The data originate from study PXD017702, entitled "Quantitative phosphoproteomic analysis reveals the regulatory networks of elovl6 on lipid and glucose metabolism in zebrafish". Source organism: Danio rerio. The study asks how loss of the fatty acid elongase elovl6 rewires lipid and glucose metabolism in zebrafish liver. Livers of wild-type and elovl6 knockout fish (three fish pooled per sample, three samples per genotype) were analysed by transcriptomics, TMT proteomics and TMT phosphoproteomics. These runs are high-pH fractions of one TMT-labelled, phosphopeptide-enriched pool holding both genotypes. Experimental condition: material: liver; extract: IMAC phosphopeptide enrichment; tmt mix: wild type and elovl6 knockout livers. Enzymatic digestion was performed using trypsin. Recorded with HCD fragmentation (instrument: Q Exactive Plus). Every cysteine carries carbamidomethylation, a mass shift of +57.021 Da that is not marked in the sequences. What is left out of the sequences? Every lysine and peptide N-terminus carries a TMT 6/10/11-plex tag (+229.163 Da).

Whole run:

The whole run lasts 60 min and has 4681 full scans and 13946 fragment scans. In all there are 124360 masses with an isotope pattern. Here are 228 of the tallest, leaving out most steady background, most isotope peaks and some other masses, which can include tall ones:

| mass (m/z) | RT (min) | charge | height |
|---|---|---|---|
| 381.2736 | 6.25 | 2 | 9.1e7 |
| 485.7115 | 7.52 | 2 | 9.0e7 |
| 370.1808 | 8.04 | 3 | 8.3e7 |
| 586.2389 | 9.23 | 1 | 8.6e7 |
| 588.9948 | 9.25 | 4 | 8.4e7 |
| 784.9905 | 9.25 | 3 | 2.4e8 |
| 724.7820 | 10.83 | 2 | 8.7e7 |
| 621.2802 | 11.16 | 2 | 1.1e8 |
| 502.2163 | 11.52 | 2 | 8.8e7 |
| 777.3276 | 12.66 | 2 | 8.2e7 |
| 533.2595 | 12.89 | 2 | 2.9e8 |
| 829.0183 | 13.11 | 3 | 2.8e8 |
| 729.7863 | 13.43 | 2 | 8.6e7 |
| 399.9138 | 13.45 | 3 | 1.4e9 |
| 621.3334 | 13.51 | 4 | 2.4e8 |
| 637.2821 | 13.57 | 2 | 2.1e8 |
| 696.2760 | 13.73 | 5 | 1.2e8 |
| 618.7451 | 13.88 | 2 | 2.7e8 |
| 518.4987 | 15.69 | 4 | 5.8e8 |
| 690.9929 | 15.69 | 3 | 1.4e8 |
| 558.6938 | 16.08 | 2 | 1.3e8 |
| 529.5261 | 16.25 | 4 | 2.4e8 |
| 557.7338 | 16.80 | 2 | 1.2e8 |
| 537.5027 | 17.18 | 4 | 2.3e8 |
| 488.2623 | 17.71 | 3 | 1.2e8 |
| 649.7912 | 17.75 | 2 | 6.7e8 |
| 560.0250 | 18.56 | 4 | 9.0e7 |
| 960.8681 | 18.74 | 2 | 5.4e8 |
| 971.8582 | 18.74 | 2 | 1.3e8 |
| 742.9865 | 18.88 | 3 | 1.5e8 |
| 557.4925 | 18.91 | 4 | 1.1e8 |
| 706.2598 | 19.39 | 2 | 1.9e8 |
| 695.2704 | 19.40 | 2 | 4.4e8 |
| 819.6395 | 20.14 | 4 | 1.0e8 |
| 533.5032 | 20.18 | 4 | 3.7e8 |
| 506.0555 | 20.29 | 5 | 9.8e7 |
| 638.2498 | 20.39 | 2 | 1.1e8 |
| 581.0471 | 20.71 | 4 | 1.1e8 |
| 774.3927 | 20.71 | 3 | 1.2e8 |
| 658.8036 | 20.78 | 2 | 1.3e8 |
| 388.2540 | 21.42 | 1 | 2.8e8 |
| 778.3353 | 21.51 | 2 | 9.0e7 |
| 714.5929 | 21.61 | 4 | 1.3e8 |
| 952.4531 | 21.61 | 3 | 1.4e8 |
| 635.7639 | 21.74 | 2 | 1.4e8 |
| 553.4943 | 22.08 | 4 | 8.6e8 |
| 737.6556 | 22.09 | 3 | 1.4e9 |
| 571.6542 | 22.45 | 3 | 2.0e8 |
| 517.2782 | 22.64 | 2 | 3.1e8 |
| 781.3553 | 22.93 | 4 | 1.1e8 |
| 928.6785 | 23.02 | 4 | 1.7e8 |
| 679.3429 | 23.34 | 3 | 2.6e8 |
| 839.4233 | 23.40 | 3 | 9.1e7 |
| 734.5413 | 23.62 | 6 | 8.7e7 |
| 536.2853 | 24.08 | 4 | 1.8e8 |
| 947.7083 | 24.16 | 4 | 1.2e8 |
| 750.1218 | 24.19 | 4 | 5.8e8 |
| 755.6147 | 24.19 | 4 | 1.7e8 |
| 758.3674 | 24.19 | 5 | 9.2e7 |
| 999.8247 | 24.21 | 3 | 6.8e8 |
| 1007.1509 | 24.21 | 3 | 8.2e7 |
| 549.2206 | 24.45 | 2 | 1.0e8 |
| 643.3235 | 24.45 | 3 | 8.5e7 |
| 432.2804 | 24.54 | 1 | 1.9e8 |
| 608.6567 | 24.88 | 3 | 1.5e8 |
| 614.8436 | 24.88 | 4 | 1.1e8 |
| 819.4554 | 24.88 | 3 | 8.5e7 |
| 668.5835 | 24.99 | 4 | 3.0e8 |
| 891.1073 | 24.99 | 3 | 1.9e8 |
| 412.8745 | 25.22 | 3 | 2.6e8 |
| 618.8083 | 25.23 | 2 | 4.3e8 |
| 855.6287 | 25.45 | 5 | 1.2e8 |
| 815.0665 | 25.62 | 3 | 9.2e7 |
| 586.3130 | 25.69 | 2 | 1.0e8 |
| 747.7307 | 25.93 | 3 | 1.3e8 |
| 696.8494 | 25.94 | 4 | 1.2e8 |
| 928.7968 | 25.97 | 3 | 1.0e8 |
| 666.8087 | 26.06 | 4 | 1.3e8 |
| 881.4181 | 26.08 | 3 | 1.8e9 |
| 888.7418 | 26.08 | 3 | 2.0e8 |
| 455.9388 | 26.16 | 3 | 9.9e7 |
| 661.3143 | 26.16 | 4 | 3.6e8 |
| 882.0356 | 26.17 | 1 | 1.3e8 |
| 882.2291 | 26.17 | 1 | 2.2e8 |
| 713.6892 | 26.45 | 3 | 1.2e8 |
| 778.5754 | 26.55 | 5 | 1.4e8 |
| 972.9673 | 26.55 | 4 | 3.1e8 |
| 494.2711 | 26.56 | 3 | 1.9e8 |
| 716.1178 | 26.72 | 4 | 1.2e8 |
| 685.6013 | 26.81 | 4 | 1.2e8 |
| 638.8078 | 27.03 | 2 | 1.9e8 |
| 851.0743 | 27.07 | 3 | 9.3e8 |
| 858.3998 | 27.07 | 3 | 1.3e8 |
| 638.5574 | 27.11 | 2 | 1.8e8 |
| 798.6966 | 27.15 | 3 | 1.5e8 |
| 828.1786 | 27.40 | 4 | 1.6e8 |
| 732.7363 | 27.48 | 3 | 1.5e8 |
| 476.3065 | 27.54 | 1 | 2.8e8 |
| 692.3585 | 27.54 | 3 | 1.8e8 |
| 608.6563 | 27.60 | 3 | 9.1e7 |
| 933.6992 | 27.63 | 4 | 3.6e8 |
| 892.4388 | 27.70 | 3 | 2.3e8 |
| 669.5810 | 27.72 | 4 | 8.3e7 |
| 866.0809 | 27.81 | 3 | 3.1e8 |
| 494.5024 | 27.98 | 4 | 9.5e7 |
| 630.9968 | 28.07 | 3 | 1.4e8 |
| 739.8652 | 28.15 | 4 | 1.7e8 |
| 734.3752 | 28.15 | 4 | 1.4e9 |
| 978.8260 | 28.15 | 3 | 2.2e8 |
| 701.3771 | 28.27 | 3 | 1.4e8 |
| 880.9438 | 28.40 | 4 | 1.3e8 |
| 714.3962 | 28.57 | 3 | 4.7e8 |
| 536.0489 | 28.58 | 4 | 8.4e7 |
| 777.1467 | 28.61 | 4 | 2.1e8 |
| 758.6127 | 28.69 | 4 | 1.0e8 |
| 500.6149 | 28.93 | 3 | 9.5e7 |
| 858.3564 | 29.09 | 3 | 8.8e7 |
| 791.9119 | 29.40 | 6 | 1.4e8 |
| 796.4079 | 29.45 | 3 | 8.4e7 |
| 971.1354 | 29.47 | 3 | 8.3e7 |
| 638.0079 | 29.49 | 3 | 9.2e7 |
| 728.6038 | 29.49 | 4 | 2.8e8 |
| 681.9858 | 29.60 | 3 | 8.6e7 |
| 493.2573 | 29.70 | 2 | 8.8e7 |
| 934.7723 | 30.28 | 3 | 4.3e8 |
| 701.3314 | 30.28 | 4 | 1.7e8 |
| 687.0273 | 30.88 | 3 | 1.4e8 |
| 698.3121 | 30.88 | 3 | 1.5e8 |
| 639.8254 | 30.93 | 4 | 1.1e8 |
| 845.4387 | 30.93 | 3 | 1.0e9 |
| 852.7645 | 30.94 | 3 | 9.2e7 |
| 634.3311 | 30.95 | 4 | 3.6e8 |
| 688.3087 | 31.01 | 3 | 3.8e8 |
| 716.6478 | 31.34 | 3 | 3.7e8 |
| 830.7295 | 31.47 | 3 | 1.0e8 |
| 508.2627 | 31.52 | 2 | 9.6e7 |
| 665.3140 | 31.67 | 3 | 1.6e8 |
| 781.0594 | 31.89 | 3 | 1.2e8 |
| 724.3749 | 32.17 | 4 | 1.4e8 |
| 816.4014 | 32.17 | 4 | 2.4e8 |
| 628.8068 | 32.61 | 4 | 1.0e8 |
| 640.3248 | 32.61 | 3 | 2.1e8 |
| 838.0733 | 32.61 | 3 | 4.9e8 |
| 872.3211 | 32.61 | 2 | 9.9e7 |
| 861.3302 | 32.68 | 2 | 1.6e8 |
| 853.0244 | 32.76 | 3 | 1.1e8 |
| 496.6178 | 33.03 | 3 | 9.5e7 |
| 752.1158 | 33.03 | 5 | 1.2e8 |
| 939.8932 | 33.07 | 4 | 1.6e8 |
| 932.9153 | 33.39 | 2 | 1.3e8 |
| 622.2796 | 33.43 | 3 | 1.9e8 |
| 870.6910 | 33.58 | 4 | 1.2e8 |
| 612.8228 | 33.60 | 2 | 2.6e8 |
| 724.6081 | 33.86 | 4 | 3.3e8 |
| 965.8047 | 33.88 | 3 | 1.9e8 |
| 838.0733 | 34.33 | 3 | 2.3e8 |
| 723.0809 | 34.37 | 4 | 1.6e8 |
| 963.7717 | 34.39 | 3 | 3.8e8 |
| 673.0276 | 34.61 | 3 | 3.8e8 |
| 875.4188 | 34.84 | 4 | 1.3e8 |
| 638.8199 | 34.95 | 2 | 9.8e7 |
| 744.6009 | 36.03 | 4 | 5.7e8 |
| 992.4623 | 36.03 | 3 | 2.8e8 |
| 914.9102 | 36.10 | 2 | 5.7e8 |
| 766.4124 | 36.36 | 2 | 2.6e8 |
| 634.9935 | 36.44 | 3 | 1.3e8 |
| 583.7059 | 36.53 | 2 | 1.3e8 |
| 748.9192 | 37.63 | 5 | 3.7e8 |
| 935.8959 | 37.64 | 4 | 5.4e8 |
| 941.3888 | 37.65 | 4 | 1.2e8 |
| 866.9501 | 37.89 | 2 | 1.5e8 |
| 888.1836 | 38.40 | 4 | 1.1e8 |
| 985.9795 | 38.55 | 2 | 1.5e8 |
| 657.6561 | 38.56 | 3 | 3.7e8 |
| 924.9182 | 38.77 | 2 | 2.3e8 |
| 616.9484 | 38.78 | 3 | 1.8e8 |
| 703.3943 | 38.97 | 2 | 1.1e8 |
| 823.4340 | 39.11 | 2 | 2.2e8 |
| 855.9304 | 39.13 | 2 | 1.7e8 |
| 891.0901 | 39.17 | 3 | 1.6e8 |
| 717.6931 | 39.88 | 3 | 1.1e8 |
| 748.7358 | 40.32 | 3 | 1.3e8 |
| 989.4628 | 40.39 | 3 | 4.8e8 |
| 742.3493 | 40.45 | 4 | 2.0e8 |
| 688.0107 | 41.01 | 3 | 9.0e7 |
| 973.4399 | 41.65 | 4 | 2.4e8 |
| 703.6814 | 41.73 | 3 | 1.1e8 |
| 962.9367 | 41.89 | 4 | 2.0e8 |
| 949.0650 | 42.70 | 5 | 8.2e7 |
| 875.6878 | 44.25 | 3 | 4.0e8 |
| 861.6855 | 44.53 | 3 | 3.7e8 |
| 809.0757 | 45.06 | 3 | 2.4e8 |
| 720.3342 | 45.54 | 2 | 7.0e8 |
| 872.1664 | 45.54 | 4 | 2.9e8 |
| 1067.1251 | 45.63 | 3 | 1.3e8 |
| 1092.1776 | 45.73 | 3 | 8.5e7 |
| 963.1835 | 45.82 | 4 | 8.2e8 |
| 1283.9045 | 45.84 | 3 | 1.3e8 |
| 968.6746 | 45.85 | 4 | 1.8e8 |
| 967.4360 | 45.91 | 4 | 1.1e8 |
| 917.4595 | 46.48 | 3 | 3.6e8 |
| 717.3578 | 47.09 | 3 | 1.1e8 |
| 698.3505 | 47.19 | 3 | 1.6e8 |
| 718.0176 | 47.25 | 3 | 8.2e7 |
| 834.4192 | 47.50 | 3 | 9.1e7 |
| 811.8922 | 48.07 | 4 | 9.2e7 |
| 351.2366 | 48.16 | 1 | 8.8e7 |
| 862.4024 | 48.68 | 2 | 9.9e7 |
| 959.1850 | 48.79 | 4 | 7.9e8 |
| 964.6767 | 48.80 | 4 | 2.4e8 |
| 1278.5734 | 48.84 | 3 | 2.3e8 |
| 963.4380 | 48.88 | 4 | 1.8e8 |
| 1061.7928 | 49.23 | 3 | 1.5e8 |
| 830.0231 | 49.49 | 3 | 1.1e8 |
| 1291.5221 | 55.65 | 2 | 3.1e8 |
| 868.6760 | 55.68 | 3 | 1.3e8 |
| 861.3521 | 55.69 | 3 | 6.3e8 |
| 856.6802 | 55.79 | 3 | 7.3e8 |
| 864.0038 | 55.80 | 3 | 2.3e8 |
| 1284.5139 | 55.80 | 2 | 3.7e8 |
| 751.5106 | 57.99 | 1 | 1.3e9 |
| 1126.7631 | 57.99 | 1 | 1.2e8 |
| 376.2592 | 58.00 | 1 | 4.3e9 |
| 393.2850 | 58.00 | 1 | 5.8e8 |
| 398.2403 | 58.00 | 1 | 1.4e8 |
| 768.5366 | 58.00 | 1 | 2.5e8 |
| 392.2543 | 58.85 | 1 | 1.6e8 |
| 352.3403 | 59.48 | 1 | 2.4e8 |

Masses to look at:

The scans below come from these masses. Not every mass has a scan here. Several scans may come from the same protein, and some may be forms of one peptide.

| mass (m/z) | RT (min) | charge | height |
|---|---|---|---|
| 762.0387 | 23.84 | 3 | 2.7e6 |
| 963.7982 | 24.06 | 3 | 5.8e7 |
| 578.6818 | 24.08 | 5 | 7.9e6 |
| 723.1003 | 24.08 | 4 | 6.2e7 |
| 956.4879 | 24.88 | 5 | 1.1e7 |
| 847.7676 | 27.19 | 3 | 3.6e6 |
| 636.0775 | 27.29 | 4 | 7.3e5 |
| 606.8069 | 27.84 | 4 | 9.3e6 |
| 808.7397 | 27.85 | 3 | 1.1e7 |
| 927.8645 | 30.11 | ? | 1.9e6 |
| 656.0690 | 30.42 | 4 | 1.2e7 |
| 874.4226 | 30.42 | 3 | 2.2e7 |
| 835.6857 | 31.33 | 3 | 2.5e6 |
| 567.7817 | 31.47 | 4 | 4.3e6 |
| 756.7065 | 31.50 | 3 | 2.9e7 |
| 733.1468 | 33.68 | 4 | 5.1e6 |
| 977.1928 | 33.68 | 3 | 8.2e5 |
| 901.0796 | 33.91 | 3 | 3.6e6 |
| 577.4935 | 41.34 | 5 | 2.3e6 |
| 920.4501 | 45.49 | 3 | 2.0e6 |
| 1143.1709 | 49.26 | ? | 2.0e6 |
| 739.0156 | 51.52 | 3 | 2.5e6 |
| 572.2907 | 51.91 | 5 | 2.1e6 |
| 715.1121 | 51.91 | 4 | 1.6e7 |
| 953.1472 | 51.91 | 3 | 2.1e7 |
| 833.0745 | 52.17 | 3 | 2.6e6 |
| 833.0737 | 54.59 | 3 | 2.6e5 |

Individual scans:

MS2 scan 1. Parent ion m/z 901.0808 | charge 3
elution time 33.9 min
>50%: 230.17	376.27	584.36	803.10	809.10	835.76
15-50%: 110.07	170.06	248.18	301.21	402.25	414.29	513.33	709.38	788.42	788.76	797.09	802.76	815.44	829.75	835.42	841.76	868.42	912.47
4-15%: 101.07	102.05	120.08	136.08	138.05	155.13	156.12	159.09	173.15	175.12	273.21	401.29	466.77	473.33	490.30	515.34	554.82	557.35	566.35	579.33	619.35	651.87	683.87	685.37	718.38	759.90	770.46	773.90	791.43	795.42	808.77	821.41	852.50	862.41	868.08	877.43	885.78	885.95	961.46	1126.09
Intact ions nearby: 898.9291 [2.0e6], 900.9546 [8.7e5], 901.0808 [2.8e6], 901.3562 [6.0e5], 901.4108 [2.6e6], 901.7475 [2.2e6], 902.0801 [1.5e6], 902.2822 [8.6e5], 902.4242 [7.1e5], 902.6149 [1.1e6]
Hits:
#1 ALTS[Phospho]PHAT[Phospho]S[Phospho]EEEKMDK (almost certain, 98%)
Protein: Apoptotic chromatin condensation inducer 1b (acin1b, F1Q511)
Peak annotations: 102.05 = imm(E) | 110.07 = imm(H) | 230.17 = cleaved tag | 273.21 = a1 | 301.21 = b1 | 376.27 = y1 | 414.29 = b2 | 490.30 = y4 2+ | 515.34 = b3 | 554.82 = y5 2+ | 584.36 = b4-H3PO4 | 619.35 = y6 2+ | 683.87 = y7 2+ | 718.38 = y8-H3PO4 2+ | 868.42 = precursor-H3PO4 3+ | 961.46 = y12-H3PO4 2+

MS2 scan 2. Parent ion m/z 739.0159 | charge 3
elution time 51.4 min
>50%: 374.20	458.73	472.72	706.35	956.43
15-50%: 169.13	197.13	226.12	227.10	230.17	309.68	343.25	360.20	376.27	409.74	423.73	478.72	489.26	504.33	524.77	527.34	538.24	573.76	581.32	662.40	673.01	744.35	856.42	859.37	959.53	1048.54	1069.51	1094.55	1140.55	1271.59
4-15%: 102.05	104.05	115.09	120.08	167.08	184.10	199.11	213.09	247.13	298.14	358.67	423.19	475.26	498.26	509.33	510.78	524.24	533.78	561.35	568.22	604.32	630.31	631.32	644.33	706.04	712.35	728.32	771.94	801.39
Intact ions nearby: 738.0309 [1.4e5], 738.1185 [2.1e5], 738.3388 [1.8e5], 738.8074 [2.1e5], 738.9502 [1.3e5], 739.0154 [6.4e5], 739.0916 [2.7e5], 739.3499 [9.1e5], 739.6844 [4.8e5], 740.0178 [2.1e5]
Hits: no reliable match

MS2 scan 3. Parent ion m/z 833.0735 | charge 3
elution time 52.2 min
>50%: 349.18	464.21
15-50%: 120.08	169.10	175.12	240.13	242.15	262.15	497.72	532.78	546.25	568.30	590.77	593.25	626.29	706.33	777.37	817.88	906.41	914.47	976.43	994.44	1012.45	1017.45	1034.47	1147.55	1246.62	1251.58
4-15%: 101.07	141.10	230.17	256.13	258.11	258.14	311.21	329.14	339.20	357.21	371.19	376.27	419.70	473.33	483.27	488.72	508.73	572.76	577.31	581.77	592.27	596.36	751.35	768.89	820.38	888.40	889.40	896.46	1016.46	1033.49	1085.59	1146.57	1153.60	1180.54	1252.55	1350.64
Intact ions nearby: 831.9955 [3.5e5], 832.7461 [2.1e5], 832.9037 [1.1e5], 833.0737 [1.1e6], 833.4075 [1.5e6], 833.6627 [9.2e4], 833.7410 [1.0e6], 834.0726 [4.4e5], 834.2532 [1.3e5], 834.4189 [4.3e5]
Hits:
#1 PS[Phospho]SLGSSSPAAVLQEALEN[Deamidated]SSR (highly likely, 90%)
Protein: Nuclear pore complex protein Nup155 (nup155, Q7ZW07)
Peak annotations: 101.07 = imm(Q) | 141.10 = PA-CO internal | 169.10 = PA internal | 175.12 = y1 | 230.17 = cleaved tag | 240.13 = PAA internal | 242.15 = LQ internal | 256.13 = SPA internal | 258.11 = QE internal | 258.14 = SLG internal | 262.15 = y2 | 329.14 = QEA internal | 339.20 = PAAV internal | 349.18 = y3 | 371.19 = LQE internal | 464.21 = y4 | 483.27 = b3-H3PO4 | 508.73 = y9-H2O 2+ | 593.25 = y5 | 596.36 = b4-H3PO4 | 706.33 = y6 | 751.35 = b5 | 777.37 = y7 | 820.38 = b6-H2O | 888.40 = y8-H2O | 906.41 = y8 | 914.47 = b8-H3PO4 | 994.44 = b8-H2O | 1012.45 = b8 | 1016.46 = y9-H2O | 1017.45 = y9-NH3 | 1034.47 = y9 | 1147.55 = y10 | 1153.60 = b11-H3PO4 | 1180.54 = b10 | 1246.62 = y11 | 1251.58 = b11 | 1350.64 = b12

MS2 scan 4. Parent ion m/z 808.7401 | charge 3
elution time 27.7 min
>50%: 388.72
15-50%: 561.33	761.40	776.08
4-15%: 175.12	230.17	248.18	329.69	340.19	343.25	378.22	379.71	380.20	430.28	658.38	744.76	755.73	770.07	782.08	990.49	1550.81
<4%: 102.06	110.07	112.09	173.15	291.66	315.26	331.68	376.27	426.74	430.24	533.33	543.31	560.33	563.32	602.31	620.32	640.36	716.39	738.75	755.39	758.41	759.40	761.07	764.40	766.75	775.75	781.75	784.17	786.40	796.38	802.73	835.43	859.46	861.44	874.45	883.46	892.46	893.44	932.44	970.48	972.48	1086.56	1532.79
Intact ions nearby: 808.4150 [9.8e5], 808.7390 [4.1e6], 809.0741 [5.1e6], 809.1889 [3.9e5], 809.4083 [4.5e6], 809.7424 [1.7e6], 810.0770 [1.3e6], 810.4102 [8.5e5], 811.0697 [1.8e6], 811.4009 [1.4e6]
Hits:
#1 LSMPPPPTTTNTT[Phospho]PPHNRR (highly likely, 95%)
Protein: Ral GTPase-activating protein subunit beta (ralgapb, A0A8M9Q110)
Peak annotations: 110.07 = imm(H) | 112.09 = imm(R-NH3) | 175.12 = y1 | 230.17 = cleaved tag | 291.66 = y4 2+ | 315.26 = a1 | 331.68 = y5-NH3 2+ | 340.19 = y5 2+ | 343.25 = b1 | 380.20 = y6-NH3 2+ | 388.72 = y6 2+ | 430.24 = y7-H3PO4 2+ | 430.28 = b2 | 533.33 = a3 | 543.31 = b3-H2O | 561.33 = b3 | 602.31 = PPHNR internal | 640.36 = b4-H2O | 658.38 = b4 | 759.40 = y6-NH3 | 776.08 = precursor-H3PO4 3+ | 786.40 = y14-H3PO4 2+ | 802.73 = precursor-H2O 3+ | 859.46 = y7-H3PO4 | 883.46 = y16-H3PO4 2+ | 932.44 = y16 2+ | 1550.81 = b13-H3PO4

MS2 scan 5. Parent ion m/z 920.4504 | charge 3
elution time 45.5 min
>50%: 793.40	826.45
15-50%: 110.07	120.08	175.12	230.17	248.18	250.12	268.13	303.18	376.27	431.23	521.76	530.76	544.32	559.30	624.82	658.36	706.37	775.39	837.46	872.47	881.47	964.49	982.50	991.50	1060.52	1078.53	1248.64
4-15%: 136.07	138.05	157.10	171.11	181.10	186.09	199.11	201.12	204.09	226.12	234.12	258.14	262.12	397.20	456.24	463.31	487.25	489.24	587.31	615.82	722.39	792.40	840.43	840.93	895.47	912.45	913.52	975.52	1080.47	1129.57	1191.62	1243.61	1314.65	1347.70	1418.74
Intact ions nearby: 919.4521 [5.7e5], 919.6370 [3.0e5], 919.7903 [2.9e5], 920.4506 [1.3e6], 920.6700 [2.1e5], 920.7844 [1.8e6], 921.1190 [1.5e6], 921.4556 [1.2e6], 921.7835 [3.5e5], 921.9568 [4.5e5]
Hits:
#1 NSQFSPTSLGVANFSS[Phospho]PANLQQR (highly likely, 95%)
Protein: Nuclear pore complex protein Nup155 (nup155, Q7ZW07)
Peak annotations: 120.08 = imm(F) | 157.10 = GV internal | 171.11 = LG internal | 175.12 = y1 | 181.10 = PT-H2O internal | 186.09 = AN internal | 199.11 = PT internal | 201.12 = SL internal | 230.17 = cleaved tag | 234.12 = NF-CO internal | 258.14 = SLG internal | 262.12 = NF internal | 303.18 = y2 | 431.23 = y3 | 456.24 = PTSLG internal | 544.32 = y4 | 559.30 = b3 | 658.36 = y5 | 706.37 = b4 | 775.39 = b5-H2O | 793.40 = b5 | 826.45 = y7 | 895.47 = y8-H3PO4 | 982.50 = y9-H3PO4 | 991.50 = b7 | 1060.52 = b8-H2O | 1078.53 = b8 | 1080.47 = y9 | 1129.57 = y10-H3PO4 | 1191.62 = b9 | 1243.61 = y11-H3PO4 | 1248.64 = b10 | 1314.65 = y12-H3PO4 | 1347.70 = b11 | 1418.74 = b12

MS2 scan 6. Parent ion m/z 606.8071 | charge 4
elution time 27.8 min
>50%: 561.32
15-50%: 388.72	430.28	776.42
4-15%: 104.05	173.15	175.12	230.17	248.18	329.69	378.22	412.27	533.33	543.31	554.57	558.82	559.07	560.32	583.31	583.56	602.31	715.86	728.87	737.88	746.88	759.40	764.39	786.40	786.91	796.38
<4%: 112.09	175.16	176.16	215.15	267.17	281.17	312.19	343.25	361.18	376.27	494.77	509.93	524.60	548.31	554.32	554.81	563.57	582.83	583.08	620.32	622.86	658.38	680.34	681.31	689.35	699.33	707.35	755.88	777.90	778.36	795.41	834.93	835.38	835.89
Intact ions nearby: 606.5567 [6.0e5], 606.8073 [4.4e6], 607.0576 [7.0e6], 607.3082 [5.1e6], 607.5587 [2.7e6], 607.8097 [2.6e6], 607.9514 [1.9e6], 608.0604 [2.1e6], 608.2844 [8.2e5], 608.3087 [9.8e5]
Hits:
#1 LSMPPPPTTTNTT[Phospho]PPHNRR (about even, 45%)
#2 LSMPPPPT[Phospho]TTNTTPPHNRR (less likely, 20%)
#3 LSMPPPPTT[Phospho]TNTTPPHNRR (less likely, 15%)
#4 LSMPPPPTTT[Phospho]NTTPPHNRR (less likely, 10%)
Protein: Ral GTPase-activating protein subunit beta (ralgapb, A0A8M9Q110)
Peak annotations, taking the likeliest candidate: 104.05 = imm(M) | 112.09 = imm(R-NH3) | 175.12 = y1 | 230.17 = cleaved tag | 343.25 = b1 | 388.72 = y6 2+ | 412.27 = b2-H2O | 430.28 = b2 | 533.33 = a3 | 543.31 = b3-H2O | 561.32 = b3 | 602.31 = PPHNR internal | 658.38 = b4 | 689.35 = y12-H3PO4 2+ | 737.88 = y13-H3PO4 2+ | 759.40 = y6-NH3 | 776.42 = y6 | 778.36 = y13-NH3 2+ | 786.40 = y14-H3PO4 2+ | 834.93 = y15-H3PO4 2+

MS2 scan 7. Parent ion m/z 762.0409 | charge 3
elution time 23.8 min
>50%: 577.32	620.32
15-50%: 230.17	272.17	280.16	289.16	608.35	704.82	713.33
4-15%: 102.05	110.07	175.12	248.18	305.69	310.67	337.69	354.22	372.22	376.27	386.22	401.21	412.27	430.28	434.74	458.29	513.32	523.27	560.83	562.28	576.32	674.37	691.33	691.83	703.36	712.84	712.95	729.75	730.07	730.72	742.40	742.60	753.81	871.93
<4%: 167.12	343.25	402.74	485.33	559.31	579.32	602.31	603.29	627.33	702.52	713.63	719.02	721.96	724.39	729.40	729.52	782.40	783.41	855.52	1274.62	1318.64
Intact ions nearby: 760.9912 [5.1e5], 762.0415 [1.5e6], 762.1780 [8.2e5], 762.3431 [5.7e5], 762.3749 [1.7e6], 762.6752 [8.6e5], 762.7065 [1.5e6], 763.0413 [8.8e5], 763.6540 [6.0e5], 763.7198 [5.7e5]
Relative to scan 4, this peptide measures about 140.10 Da lighter. Shared peaks include scan 4's b1, b2 and y1.
Hits:
#1 LSM[Oxidation]PPPPTTTNTT[Phospho]PPHNR (highly likely, 95%)
Protein: Ral GTPase-activating protein subunit beta (ralgapb, A0A8M9Q110)
Peak annotations: 110.07 = imm(H) | 175.12 = y1 | 230.17 = cleaved tag | 289.16 = y2 | 310.67 = y5 2+ | 343.25 = b1 | 412.27 = b2-H2O | 430.28 = b2 | 513.32 = b3-CH4SO | 523.27 = y4 | 559.31 = b3-H2O | 577.32 = b3 | 603.29 = y5-NH3 | 620.32 = y5 | 674.37 = b4 | 703.36 = y6-H3PO4 | 1318.64 = y12-H3PO4

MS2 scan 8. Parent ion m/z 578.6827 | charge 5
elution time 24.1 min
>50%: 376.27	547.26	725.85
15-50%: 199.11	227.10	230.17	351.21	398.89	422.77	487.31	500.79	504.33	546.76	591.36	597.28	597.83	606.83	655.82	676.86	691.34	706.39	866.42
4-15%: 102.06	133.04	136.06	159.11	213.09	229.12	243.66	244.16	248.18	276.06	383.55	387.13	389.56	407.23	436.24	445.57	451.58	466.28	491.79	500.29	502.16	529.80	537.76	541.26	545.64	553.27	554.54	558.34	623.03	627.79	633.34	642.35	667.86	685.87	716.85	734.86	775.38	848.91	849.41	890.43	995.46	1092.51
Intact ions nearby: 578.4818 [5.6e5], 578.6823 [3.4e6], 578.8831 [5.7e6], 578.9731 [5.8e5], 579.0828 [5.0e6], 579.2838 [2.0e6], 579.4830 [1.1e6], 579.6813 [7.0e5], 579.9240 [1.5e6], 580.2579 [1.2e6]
Hits:
#1 KQESS[Phospho]PDASVETPECDSQK (highly likely, 95%)
Protein: Apoptotic chromatin condensation inducer 1b (acin1b, F1Q511)
Peak annotations: 102.06 = imm(E) | 133.04 = imm(C(cam)) | 199.11 = TP internal | 213.09 = PD internal | 227.10 = PE internal | 229.12 = VE internal | 230.17 = cleaved tag | 244.16 = y2-NH3 2+ | 276.06 = CD internal | 376.27 = y1 | 387.13 = PEC internal | 422.77 = b3 2+ | 466.28 = b4 2+ | 487.31 = y2-NH3 | 500.79 = b5-H3PO4 2+ | 502.16 = PECD internal | 504.33 = y2 | 537.76 = y7-H2O 2+ | 546.76 = y7 2+ | 591.36 = y3 | 597.28 = y8 2+ | 606.83 = b7-H3PO4 2+ | 642.35 = b8-H3PO4 2+ | 655.82 = b7 2+ | 685.87 = b9-H3PO4 2+ | 691.34 = b8 2+ | 706.39 = y4 | 725.85 = b9-H2O 2+ | 734.86 = b9 2+ | 775.38 = b10-H2O 2+ | 848.91 = b11 2+ | 849.41 = b11 2+ M+1 | 866.42 = y5 | 890.43 = b12-H2O 2+ | 995.46 = y6 | 1092.51 = y7

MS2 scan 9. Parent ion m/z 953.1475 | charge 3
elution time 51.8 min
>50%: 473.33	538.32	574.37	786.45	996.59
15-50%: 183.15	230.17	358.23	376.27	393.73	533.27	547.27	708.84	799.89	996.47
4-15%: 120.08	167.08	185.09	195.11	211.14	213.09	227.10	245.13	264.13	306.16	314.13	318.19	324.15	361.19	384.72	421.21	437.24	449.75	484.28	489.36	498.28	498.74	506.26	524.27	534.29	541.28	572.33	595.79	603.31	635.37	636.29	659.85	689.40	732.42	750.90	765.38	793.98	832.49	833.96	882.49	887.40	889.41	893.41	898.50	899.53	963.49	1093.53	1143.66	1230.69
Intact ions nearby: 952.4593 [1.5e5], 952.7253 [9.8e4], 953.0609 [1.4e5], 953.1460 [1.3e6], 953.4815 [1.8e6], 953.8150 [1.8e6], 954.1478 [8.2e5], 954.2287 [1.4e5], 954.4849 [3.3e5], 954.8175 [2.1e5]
Hits:
#1 QPT[Phospho]PPPS[Phospho]PPPELSFPLPDTPK (almost certain, 99%)
Protein: Apoptotic chromatin condensation inducer 1b (acin1b, F1Q511)
Peak annotations: 120.08 = imm(F) | 183.15 = PL-CO internal | 185.09 = PD-CO internal | 195.11 = PP internal | 211.14 = PL internal | 213.09 = PD internal | 227.10 = PE internal | 230.17 = cleaved tag | 245.13 = FP internal | 314.13 = PDT internal | 324.15 = PPE internal | 358.23 = b1 | 376.27 = y1 | 384.72 = y5-H2O 2+ | 393.73 = y5 2+ | 421.21 = PPPE internal | 437.24 = PPEL internal | 473.33 = y2 | 524.27 = PPELS internal | 534.29 = PPPEL internal | 538.32 = b3-H3PO4 | 572.33 = y8 2+ | 574.37 = y3 | 635.37 = b4-H3PO4 | 636.29 = b3 | 689.40 = y4 | 732.42 = b5-H3PO4 | 786.45 = y5 | 833.96 = y13 2+ | 882.49 = y14 2+ | 899.53 = y6 | 996.47 = b7-H3PO4 | 996.59 = y7 | 1093.53 = b8-H3PO4 | 1143.66 = y8 | 1230.69 = y9

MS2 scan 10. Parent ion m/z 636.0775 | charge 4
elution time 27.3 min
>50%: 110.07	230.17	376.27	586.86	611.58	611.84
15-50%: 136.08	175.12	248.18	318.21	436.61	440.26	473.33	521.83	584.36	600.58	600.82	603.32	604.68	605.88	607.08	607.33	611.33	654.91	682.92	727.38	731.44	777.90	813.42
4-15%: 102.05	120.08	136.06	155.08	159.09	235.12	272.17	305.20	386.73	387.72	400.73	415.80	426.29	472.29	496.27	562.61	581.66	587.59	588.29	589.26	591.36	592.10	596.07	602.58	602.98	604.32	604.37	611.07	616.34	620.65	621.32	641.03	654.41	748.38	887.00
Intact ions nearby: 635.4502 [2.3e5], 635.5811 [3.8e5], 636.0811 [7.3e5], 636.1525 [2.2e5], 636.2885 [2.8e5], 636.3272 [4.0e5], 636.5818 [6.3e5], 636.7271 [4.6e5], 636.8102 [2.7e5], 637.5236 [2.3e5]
Hits:
#1 ALTS[Phospho]PHATSEEEKMDK (more likely than not, 75%)
#2 ALT[Phospho]SPHATSEEEKMDK (less likely, 15%)
Protein: Apoptotic chromatin condensation inducer 1b (acin1b, F1Q511)
Peak annotations, taking the likeliest candidate: 102.05 = imm(E) | 110.07 = imm(H) | 230.17 = cleaved tag | 376.27 = y1 | 584.36 = b4-H3PO4 | 611.58 = precursor-H3PO4 4+ | 611.84 = precursor-H3PO4 4+ M+1 | 620.65 = y12 3+ | 727.38 = y8 2+ | 777.90 = y9 2+ | 813.42 = y10 2+

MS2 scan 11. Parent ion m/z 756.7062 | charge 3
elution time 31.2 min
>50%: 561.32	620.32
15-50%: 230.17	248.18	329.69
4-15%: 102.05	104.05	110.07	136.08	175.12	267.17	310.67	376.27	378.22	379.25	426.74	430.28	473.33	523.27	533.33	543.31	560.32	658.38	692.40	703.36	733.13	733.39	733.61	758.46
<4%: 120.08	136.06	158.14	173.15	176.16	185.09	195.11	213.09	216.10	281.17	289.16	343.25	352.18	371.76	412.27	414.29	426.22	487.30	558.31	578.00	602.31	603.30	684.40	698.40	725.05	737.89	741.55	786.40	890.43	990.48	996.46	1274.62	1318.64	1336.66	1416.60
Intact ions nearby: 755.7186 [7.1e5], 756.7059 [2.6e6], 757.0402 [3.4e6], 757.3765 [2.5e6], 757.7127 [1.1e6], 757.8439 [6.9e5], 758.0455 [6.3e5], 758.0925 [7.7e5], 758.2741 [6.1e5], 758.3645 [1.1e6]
Compared with scan 7, this peptide measures about 16.00 Da lighter. The peaks in common include that scan's b1, b2, y1, y2, y4, y5 and y5 2+. Moved by the same mass: scan 7's b3 to 561.32, b4 to 658.38.
Hits:
#1 LSMPPPPTTTNTT[Phospho]PPHNR (almost certain, 98%)
Protein: Ral GTPase-activating protein subunit beta (ralgapb, A0A8M9Q110)
Peak annotations: 104.05 = imm(M) | 110.07 = imm(H) | 175.12 = y1 | 195.11 = PP internal | 216.10 = TN internal | 230.17 = cleaved tag | 289.16 = y2 | 310.67 = y5 2+ | 343.25 = b1 | 352.18 = y6-H3PO4 2+ | 412.27 = b2-H2O | 426.22 = y3 | 430.28 = b2 | 523.27 = y4 | 533.33 = a3 | 543.31 = b3-H2O | 561.32 = b3 | 603.30 = y5-NH3 | 620.32 = y5 | 658.38 = b4 | 703.36 = y6-H3PO4 | 990.48 = b16 2+ | 1318.64 = y12-H3PO4

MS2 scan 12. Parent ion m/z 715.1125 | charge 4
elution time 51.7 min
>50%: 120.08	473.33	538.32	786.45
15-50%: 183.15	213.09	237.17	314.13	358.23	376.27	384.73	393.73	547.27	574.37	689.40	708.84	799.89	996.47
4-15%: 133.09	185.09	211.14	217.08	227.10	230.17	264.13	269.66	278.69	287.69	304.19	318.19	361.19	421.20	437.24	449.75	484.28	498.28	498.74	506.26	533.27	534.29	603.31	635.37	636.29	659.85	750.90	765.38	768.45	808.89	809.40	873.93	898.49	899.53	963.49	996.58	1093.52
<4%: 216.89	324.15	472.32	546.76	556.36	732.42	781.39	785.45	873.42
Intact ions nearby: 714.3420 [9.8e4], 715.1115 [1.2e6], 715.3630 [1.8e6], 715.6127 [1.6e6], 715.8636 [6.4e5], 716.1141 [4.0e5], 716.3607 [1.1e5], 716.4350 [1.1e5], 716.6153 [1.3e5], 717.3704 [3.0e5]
The same neutral mass as scan 9, in a different charge state and at about the same time. The peaks in common include scan 9's b3, y1, y2, y3, y4, y5, y5 2+ and y7.
Hits:
#1 QPT[Phospho]PPPS[Phospho]PPPELSFPLPDTPK (almost certain, 99%)
Protein: Apoptotic chromatin condensation inducer 1b (acin1b, F1Q511)
Peak annotations: 120.08 = imm(F) | 183.15 = PL-CO internal | 185.09 = PD-CO internal | 211.14 = PL internal | 213.09 = PD internal | 217.08 = DT internal | 227.10 = PE internal | 230.17 = cleaved tag | 237.17 = y2 2+ | 278.69 = y3-H2O 2+ | 287.69 = y3 2+ | 314.13 = PDT internal | 324.15 = PPE internal | 358.23 = b1 | 376.27 = y1 | 384.73 = y5-H2O 2+ | 393.73 = y5 2+ | 421.20 = PPPE internal | 437.24 = PPEL internal | 473.33 = y2 | 534.29 = PPPEL internal | 538.32 = b3-H3PO4 | 556.36 = y3-H2O | 574.37 = y3 | 635.37 = b4-H3PO4 | 636.29 = b3 | 689.40 = y4 | 732.42 = b5-H3PO4 | 768.45 = y5-H2O | 786.45 = y5 | 996.47 = b7-H3PO4 | 996.58 = y7 | 1093.52 = b8-H3PO4

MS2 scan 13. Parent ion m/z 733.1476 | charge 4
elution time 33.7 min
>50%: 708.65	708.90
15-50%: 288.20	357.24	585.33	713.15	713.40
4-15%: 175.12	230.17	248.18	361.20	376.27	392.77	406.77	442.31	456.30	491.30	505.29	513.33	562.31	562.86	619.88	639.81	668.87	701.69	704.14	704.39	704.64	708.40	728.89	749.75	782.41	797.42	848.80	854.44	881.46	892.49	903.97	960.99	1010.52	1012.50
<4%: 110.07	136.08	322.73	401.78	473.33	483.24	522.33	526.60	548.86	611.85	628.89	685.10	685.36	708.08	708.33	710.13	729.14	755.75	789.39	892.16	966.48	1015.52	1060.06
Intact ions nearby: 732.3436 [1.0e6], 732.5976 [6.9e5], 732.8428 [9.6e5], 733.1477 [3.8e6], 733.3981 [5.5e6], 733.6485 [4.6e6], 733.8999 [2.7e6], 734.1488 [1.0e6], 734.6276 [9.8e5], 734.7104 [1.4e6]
Hits:
#1 KGS[Phospho]VVNVNPTNIRPQSDAPEIR (almost certain, 99%)
Protein: non-specific serine/threonine protein kinase (si:zfos-2326c3.2, A0A8M3B8F4)
Peak annotations: 175.12 = y1 | 230.17 = cleaved tag | 288.20 = y2 | 322.73 = b2 2+ | 357.24 = b3-H3PO4 2+ | 406.77 = b4-H3PO4 2+ | 456.30 = b5-H3PO4 2+ | 505.29 = b5 2+ | 513.33 = b6-H3PO4 2+ | 562.31 = b6 2+ | 562.86 = b7-H3PO4 2+ | 585.33 = y5 | 611.85 = b7 2+ | 619.88 = b8-H3PO4 2+ | 668.87 = b8 2+ | 708.40 = b9-H2O 2+ | 708.65 = precursor-H3PO4 4+ | 708.90 = precursor-H3PO4 4+ M+1 | 728.89 = precursor-NH3 4+ | 729.14 = precursor-NH3 4+ M+1 | 782.41 = b17 3+ | 797.42 = y14 2+ | 854.44 = y15 2+ | 881.46 = b20 3+ | 903.97 = y16 2+ | 960.99 = y17 2+ | 1010.52 = y18 2+ | 1012.50 = y9 | 1060.06 = y19 2+

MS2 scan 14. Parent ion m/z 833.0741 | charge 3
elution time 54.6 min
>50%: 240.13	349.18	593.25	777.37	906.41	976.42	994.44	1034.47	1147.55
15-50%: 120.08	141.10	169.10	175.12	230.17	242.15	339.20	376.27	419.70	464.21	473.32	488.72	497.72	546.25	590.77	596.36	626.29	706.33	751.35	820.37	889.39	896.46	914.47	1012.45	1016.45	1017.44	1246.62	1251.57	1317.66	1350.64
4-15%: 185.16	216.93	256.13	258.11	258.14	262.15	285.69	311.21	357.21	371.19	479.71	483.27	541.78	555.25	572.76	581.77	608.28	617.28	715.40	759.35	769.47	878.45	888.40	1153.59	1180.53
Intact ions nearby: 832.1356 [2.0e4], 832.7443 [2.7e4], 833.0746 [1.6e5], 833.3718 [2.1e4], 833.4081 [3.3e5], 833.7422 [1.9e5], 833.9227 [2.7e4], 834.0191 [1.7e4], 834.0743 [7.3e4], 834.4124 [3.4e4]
Same precursor as scan 3, but 2 min later. A modification may sit on another residue here, which would move the fragments between the two sites. Recurring here: that scan's y4, y5, y6, y7, y8, y9, y10 and y11.
Hits:
#1 PSS[Phospho]LGSSSPAAVLQEALEN[Deamidated]SSR (highly likely, 90%)
Protein: Nuclear pore complex protein Nup155 (nup155, Q7ZW07)
Peak annotations: 141.10 = PA-CO internal | 169.10 = PA internal | 175.12 = y1 | 230.17 = cleaved tag | 240.13 = PAA internal | 242.15 = LQ internal | 256.13 = SPA internal | 258.11 = QE internal | 258.14 = LGS internal | 262.15 = y2 | 339.20 = PAAV internal | 349.18 = y3 | 371.19 = LQE internal | 464.21 = y4 | 483.27 = b3-H3PO4 | 593.25 = y5 | 596.36 = b4-H3PO4 | 706.33 = y6 | 751.35 = b5 | 759.35 = y7-H2O | 777.37 = y7 | 820.37 = b6-H2O | 888.40 = y8-H2O | 906.41 = y8 | 914.47 = b8-H3PO4 | 994.44 = b8-H2O | 1012.45 = b8 | 1016.45 = y9-H2O | 1017.44 = y9-NH3 | 1034.47 = y9 | 1147.55 = y10 | 1153.59 = b11-H3PO4 | 1180.53 = b10 | 1246.62 = y11 | 1251.57 = b11 | 1317.66 = y12 | 1350.64 = b12

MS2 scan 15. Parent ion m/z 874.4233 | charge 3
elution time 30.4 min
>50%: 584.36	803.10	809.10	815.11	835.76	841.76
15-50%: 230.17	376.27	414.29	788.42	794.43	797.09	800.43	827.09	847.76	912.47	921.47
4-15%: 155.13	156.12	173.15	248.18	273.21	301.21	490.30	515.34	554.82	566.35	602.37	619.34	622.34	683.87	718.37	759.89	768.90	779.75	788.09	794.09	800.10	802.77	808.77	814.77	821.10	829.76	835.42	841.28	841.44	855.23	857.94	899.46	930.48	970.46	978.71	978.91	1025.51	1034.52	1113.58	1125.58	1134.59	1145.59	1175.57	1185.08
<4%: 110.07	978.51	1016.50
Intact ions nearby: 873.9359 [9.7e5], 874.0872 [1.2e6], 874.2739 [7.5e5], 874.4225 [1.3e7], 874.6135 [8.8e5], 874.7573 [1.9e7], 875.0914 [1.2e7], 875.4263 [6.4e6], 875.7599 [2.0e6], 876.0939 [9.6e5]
Against scan 1, this peptide measures about 79.97 Da lighter. The peaks in common include scan 1's b1, b2, b3, y1, y4 2+, y5 2+, y6 2+ and y7 2+.
Hits:
#1 ALTS[Phospho]PHATS[Phospho]EEEKMDK (highly likely, 95%)
#2 ALTS[Phospho]PHAT[Phospho]SEEEKMDK (less likely, 5%)
Protein: Apoptotic chromatin condensation inducer 1b (acin1b, F1Q511)
Peak annotations, taking the likeliest candidate: 110.07 = imm(H) | 230.17 = cleaved tag | 273.21 = a1 | 301.21 = b1 | 376.27 = y1 | 414.29 = b2 | 490.30 = y4 2+ | 515.34 = b3 | 554.82 = y5 2+ | 584.36 = b4-H3PO4 | 619.34 = y6 2+ | 622.34 = y3 | 683.87 = y7 2+ | 718.37 = y8-H3PO4 2+ | 768.90 = y9-H3PO4 2+ | 841.76 = precursor-H3PO4 3+ | 921.47 = y12-H3PO4 2+ | 970.46 = y12 2+

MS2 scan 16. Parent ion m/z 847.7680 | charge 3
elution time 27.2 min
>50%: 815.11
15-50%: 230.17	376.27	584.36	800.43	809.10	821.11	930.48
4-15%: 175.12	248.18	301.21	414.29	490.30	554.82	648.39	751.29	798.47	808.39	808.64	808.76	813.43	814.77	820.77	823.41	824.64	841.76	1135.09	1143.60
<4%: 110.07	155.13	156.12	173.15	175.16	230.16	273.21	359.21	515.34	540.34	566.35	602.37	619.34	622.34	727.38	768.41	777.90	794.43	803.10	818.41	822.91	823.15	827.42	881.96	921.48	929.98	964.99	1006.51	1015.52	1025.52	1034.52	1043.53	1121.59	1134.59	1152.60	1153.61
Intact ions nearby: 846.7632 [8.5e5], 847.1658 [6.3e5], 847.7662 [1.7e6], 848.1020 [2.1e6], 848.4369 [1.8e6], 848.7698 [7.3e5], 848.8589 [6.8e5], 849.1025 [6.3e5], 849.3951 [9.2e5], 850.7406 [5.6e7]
Against scan 15, the neutral mass is about 79.97 Da lighter. The peaks in common include that scan's b1, b2, b3, y1, y3, y4 2+, y5 2+ and y6 2+. Shifted by that mass, divided by the ion's charge: scan 15's y12 2+ to 930.48.
Hits:
#1 ALTS[Phospho]PHATSEEEKMDK (almost certain, 98%)
Protein: Apoptotic chromatin condensation inducer 1b (acin1b, F1Q511)
Peak annotations: 110.07 = imm(H) | 273.21 = a1 | 301.21 = b1 | 376.27 = y1 | 414.29 = b2 | 490.30 = y4 2+ | 515.34 = b3 | 554.82 = y5 2+ | 584.36 = b4-H3PO4 | 619.34 = y6 2+ | 622.34 = y3 | 727.38 = y8 2+ | 777.90 = y9 2+ | 813.43 = y10 2+ | 815.11 = precursor-H3PO4 3+ | 841.76 = precursor-H2O 3+ | 881.96 = y11 2+ | 921.48 = y12-H2O 2+ | 930.48 = y12 2+ | 964.99 = y13-H3PO4 2+ | 1015.52 = y14-H3PO4 2+ | 1034.52 = b15-H3PO4 2+

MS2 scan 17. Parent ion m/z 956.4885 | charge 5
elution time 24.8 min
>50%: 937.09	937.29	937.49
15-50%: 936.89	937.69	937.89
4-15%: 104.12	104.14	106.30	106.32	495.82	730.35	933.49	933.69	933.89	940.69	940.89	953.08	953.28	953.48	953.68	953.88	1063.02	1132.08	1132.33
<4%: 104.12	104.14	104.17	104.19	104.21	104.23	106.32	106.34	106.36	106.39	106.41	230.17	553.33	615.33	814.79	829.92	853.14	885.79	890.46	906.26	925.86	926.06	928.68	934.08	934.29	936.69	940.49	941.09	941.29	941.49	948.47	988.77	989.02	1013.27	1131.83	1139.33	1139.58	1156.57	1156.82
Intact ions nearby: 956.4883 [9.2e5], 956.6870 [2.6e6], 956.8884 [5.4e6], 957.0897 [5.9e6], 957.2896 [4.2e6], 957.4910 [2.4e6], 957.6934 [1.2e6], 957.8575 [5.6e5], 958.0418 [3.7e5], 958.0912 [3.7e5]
Hits: unidentified

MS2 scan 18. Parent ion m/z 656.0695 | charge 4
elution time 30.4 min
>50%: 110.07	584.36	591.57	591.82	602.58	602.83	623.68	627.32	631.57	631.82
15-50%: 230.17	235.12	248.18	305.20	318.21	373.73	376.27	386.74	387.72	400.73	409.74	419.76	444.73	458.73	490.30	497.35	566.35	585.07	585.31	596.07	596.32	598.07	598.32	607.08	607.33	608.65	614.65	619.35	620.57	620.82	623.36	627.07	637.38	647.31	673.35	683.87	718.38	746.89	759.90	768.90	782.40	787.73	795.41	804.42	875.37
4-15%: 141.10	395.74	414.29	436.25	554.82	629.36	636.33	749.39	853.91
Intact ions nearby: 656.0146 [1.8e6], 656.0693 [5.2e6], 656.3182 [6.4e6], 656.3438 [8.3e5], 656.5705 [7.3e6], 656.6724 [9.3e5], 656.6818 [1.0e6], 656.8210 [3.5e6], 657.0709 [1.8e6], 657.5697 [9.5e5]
The same neutral mass as scan 15, in a different charge state and at about the same time. The peaks in common include scan 15's b2, y1, y4 2+, y5 2+, y6 2+ and y7 2+.
Hits:
#1 ALTS[Phospho]PHATS[Phospho]EEEKMDK (more likely than not, 80%)
#2 ALT[Phospho]SPHATS[Phospho]EEEKMDK (less likely, 10%)
#3 ALTS[Phospho]PHAT[Phospho]SEEEKMDK (less likely, 5%)
Protein: Apoptotic chromatin condensation inducer 1b (acin1b, F1Q511)
Peak annotations, taking the likeliest candidate: 110.07 = imm(H) | 230.17 = cleaved tag | 376.27 = y1 | 409.74 = b6-H3PO4 2+ | 414.29 = b2 | 458.73 = b6 2+ | 490.30 = y4 2+ | 554.82 = y5 2+ | 584.36 = b4-H3PO4 | 619.35 = y6 2+ | 631.57 = precursor-H3PO4 4+ | 631.82 = precursor-H3PO4 4+ M+1 | 647.31 = y12 3+ | 683.87 = y7 2+ | 718.38 = y8-H3PO4 2+ | 768.90 = y9-H3PO4 2+ | 804.42 = y10-H3PO4 2+

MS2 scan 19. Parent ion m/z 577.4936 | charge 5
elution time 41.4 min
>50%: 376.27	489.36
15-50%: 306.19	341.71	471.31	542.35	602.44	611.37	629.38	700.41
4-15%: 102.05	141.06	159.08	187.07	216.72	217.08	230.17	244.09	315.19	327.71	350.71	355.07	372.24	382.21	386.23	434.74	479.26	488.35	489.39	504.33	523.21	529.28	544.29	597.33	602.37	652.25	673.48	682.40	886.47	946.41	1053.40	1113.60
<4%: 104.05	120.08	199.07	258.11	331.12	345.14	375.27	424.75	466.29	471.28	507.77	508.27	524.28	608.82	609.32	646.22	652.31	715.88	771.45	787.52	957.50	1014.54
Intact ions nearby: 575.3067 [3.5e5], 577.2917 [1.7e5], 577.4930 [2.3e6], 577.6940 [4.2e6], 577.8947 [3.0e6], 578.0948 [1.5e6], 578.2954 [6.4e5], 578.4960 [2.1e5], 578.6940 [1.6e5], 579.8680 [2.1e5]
Hits:
#1 AAVASAADAGVSS[Phospho]PTADESENALLK (more likely than not, 65%)
#2 AAVASAADAGVSSPTADES[Phospho]ENALLK (less likely, 15%)
#3 AAVASAADAGVS[Phospho]SPTADESENALLK (less likely, 10%)
#4 AAVASAADAGVSSPT[Phospho]ADESENALLK (less likely, 5%)
Protein: 26S proteasome non-ATPase regulatory subunit 4 (psmd4b, Q561Y1)
Peak annotations, taking the likeliest candidate: 102.05 = imm(E) | 141.06 = AS-H2O internal | 159.08 = AS internal | 187.07 = AD internal | 199.07 = ES-H2O internal | 217.08 = ES internal | 230.17 = cleaved tag | 244.09 = EN internal | 258.11 = AAD internal | 331.12 = SEN internal | 345.14 = SAAD internal | 372.24 = b2 | 376.27 = y1 | 471.31 = b3 | 489.36 = y2 | 542.35 = b4 | 602.44 = y3 | 611.37 = b5-H2O | 629.38 = b5 | 673.48 = y4 | 682.40 = b6-H2O | 700.41 = b6 | 771.45 = b7 | 787.52 = y5 | 886.47 = b8 | 1014.54 = b10 | 1113.60 = b11

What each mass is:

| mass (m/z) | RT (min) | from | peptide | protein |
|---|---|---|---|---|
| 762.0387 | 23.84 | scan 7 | LSM[Oxidation]PPPPTTTNTT[Phospho]PPHNR | ralgapb |
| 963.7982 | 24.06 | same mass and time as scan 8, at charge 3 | KQESS[Phospho]PDASVETPECDSQK | acin1b |
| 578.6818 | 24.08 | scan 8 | KQESS[Phospho]PDASVETPECDSQK | acin1b |
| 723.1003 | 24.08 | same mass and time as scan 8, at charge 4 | KQESS[Phospho]PDASVETPECDSQK | acin1b |
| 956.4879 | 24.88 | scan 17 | no label | - |
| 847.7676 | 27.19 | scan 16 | ALTS[Phospho]PHATSEEEKMDK | acin1b |
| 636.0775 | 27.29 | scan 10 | ALTS[Phospho]PHATSEEEKMDK (site uncertain) | acin1b |
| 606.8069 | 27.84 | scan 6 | LSMPPPPTTTNTT[Phospho]PPHNRR (site uncertain) | ralgapb |
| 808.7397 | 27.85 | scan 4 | LSMPPPPTTTNTT[Phospho]PPHNRR | ralgapb |
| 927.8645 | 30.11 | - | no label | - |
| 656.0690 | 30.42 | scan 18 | ALTS[Phospho]PHATS[Phospho]EEEKMDK (site uncertain) | acin1b |
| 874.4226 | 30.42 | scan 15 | ALTS[Phospho]PHATS[Phospho]EEEKMDK (site uncertain) | acin1b |
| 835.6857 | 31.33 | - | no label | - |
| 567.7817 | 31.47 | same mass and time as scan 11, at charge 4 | LSMPPPPTTTNTT[Phospho]PPHNR | ralgapb |
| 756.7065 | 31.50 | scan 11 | LSMPPPPTTTNTT[Phospho]PPHNR | ralgapb |
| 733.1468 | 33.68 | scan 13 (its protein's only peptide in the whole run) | KGS[Phospho]VVNVNPTNIRPQSDAPEIR | non-specific serine/threonine protein kinase (A0A8M3B8F4) (rests on one peptide) |
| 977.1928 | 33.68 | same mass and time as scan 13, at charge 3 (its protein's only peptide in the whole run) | KGS[Phospho]VVNVNPTNIRPQSDAPEIR | non-specific serine/threonine protein kinase (A0A8M3B8F4) (rests on one peptide) |
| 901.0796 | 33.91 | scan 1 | ALTS[Phospho]PHAT[Phospho]S[Phospho]EEEKMDK | acin1b |
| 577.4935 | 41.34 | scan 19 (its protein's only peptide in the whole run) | AAVASAADAGVSS[Phospho]PTADESENALLK (site uncertain) | psmd4b (rests on one peptide) |
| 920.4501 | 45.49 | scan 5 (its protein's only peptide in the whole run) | NSQFSPTSLGVANFSS[Phospho]PANLQQR | nup155 (rests on one peptide) |
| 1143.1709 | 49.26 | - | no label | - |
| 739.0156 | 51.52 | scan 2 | no label | - |
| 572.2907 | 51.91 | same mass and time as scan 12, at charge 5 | QPT[Phospho]PPPS[Phospho]PPPELSFPLPDTPK | acin1b |
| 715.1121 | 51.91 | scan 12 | QPT[Phospho]PPPS[Phospho]PPPELSFPLPDTPK | acin1b |
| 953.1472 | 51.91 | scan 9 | QPT[Phospho]PPPS[Phospho]PPPELSFPLPDTPK | acin1b |
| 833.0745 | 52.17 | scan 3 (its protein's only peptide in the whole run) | PS[Phospho]SLGSSSPAAVLQEALEN[Deamidated]SSR | nup155 (rests on one peptide) |
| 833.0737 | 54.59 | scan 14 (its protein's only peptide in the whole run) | PSS[Phospho]LGSSSPAAVLQEALEN[Deamidated]SSR | nup155 (rests on one peptide) |

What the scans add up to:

- Scans 1, 8, 9, 10, 12, 15, 16 and 18: 3 peptides of Apoptotic chromatin condensation inducer 1b (acin1b, F1Q511). These scans cover residues 317-337, 574-589 and 853-871 of its 1259 residues.
- Scans 3, 5 and 14: 2 peptides of Nuclear pore complex protein Nup155 (nup155, Q7ZW07). These scans cover residues 2-23 and 721-743 of its 1391 residues.
- Scans 4, 6, 7 and 11: 2 peptides of Ral GTPase-activating protein subunit beta (ralgapb, A0A8M9Q110). These scans cover residues 415-433 of its 1551 residues.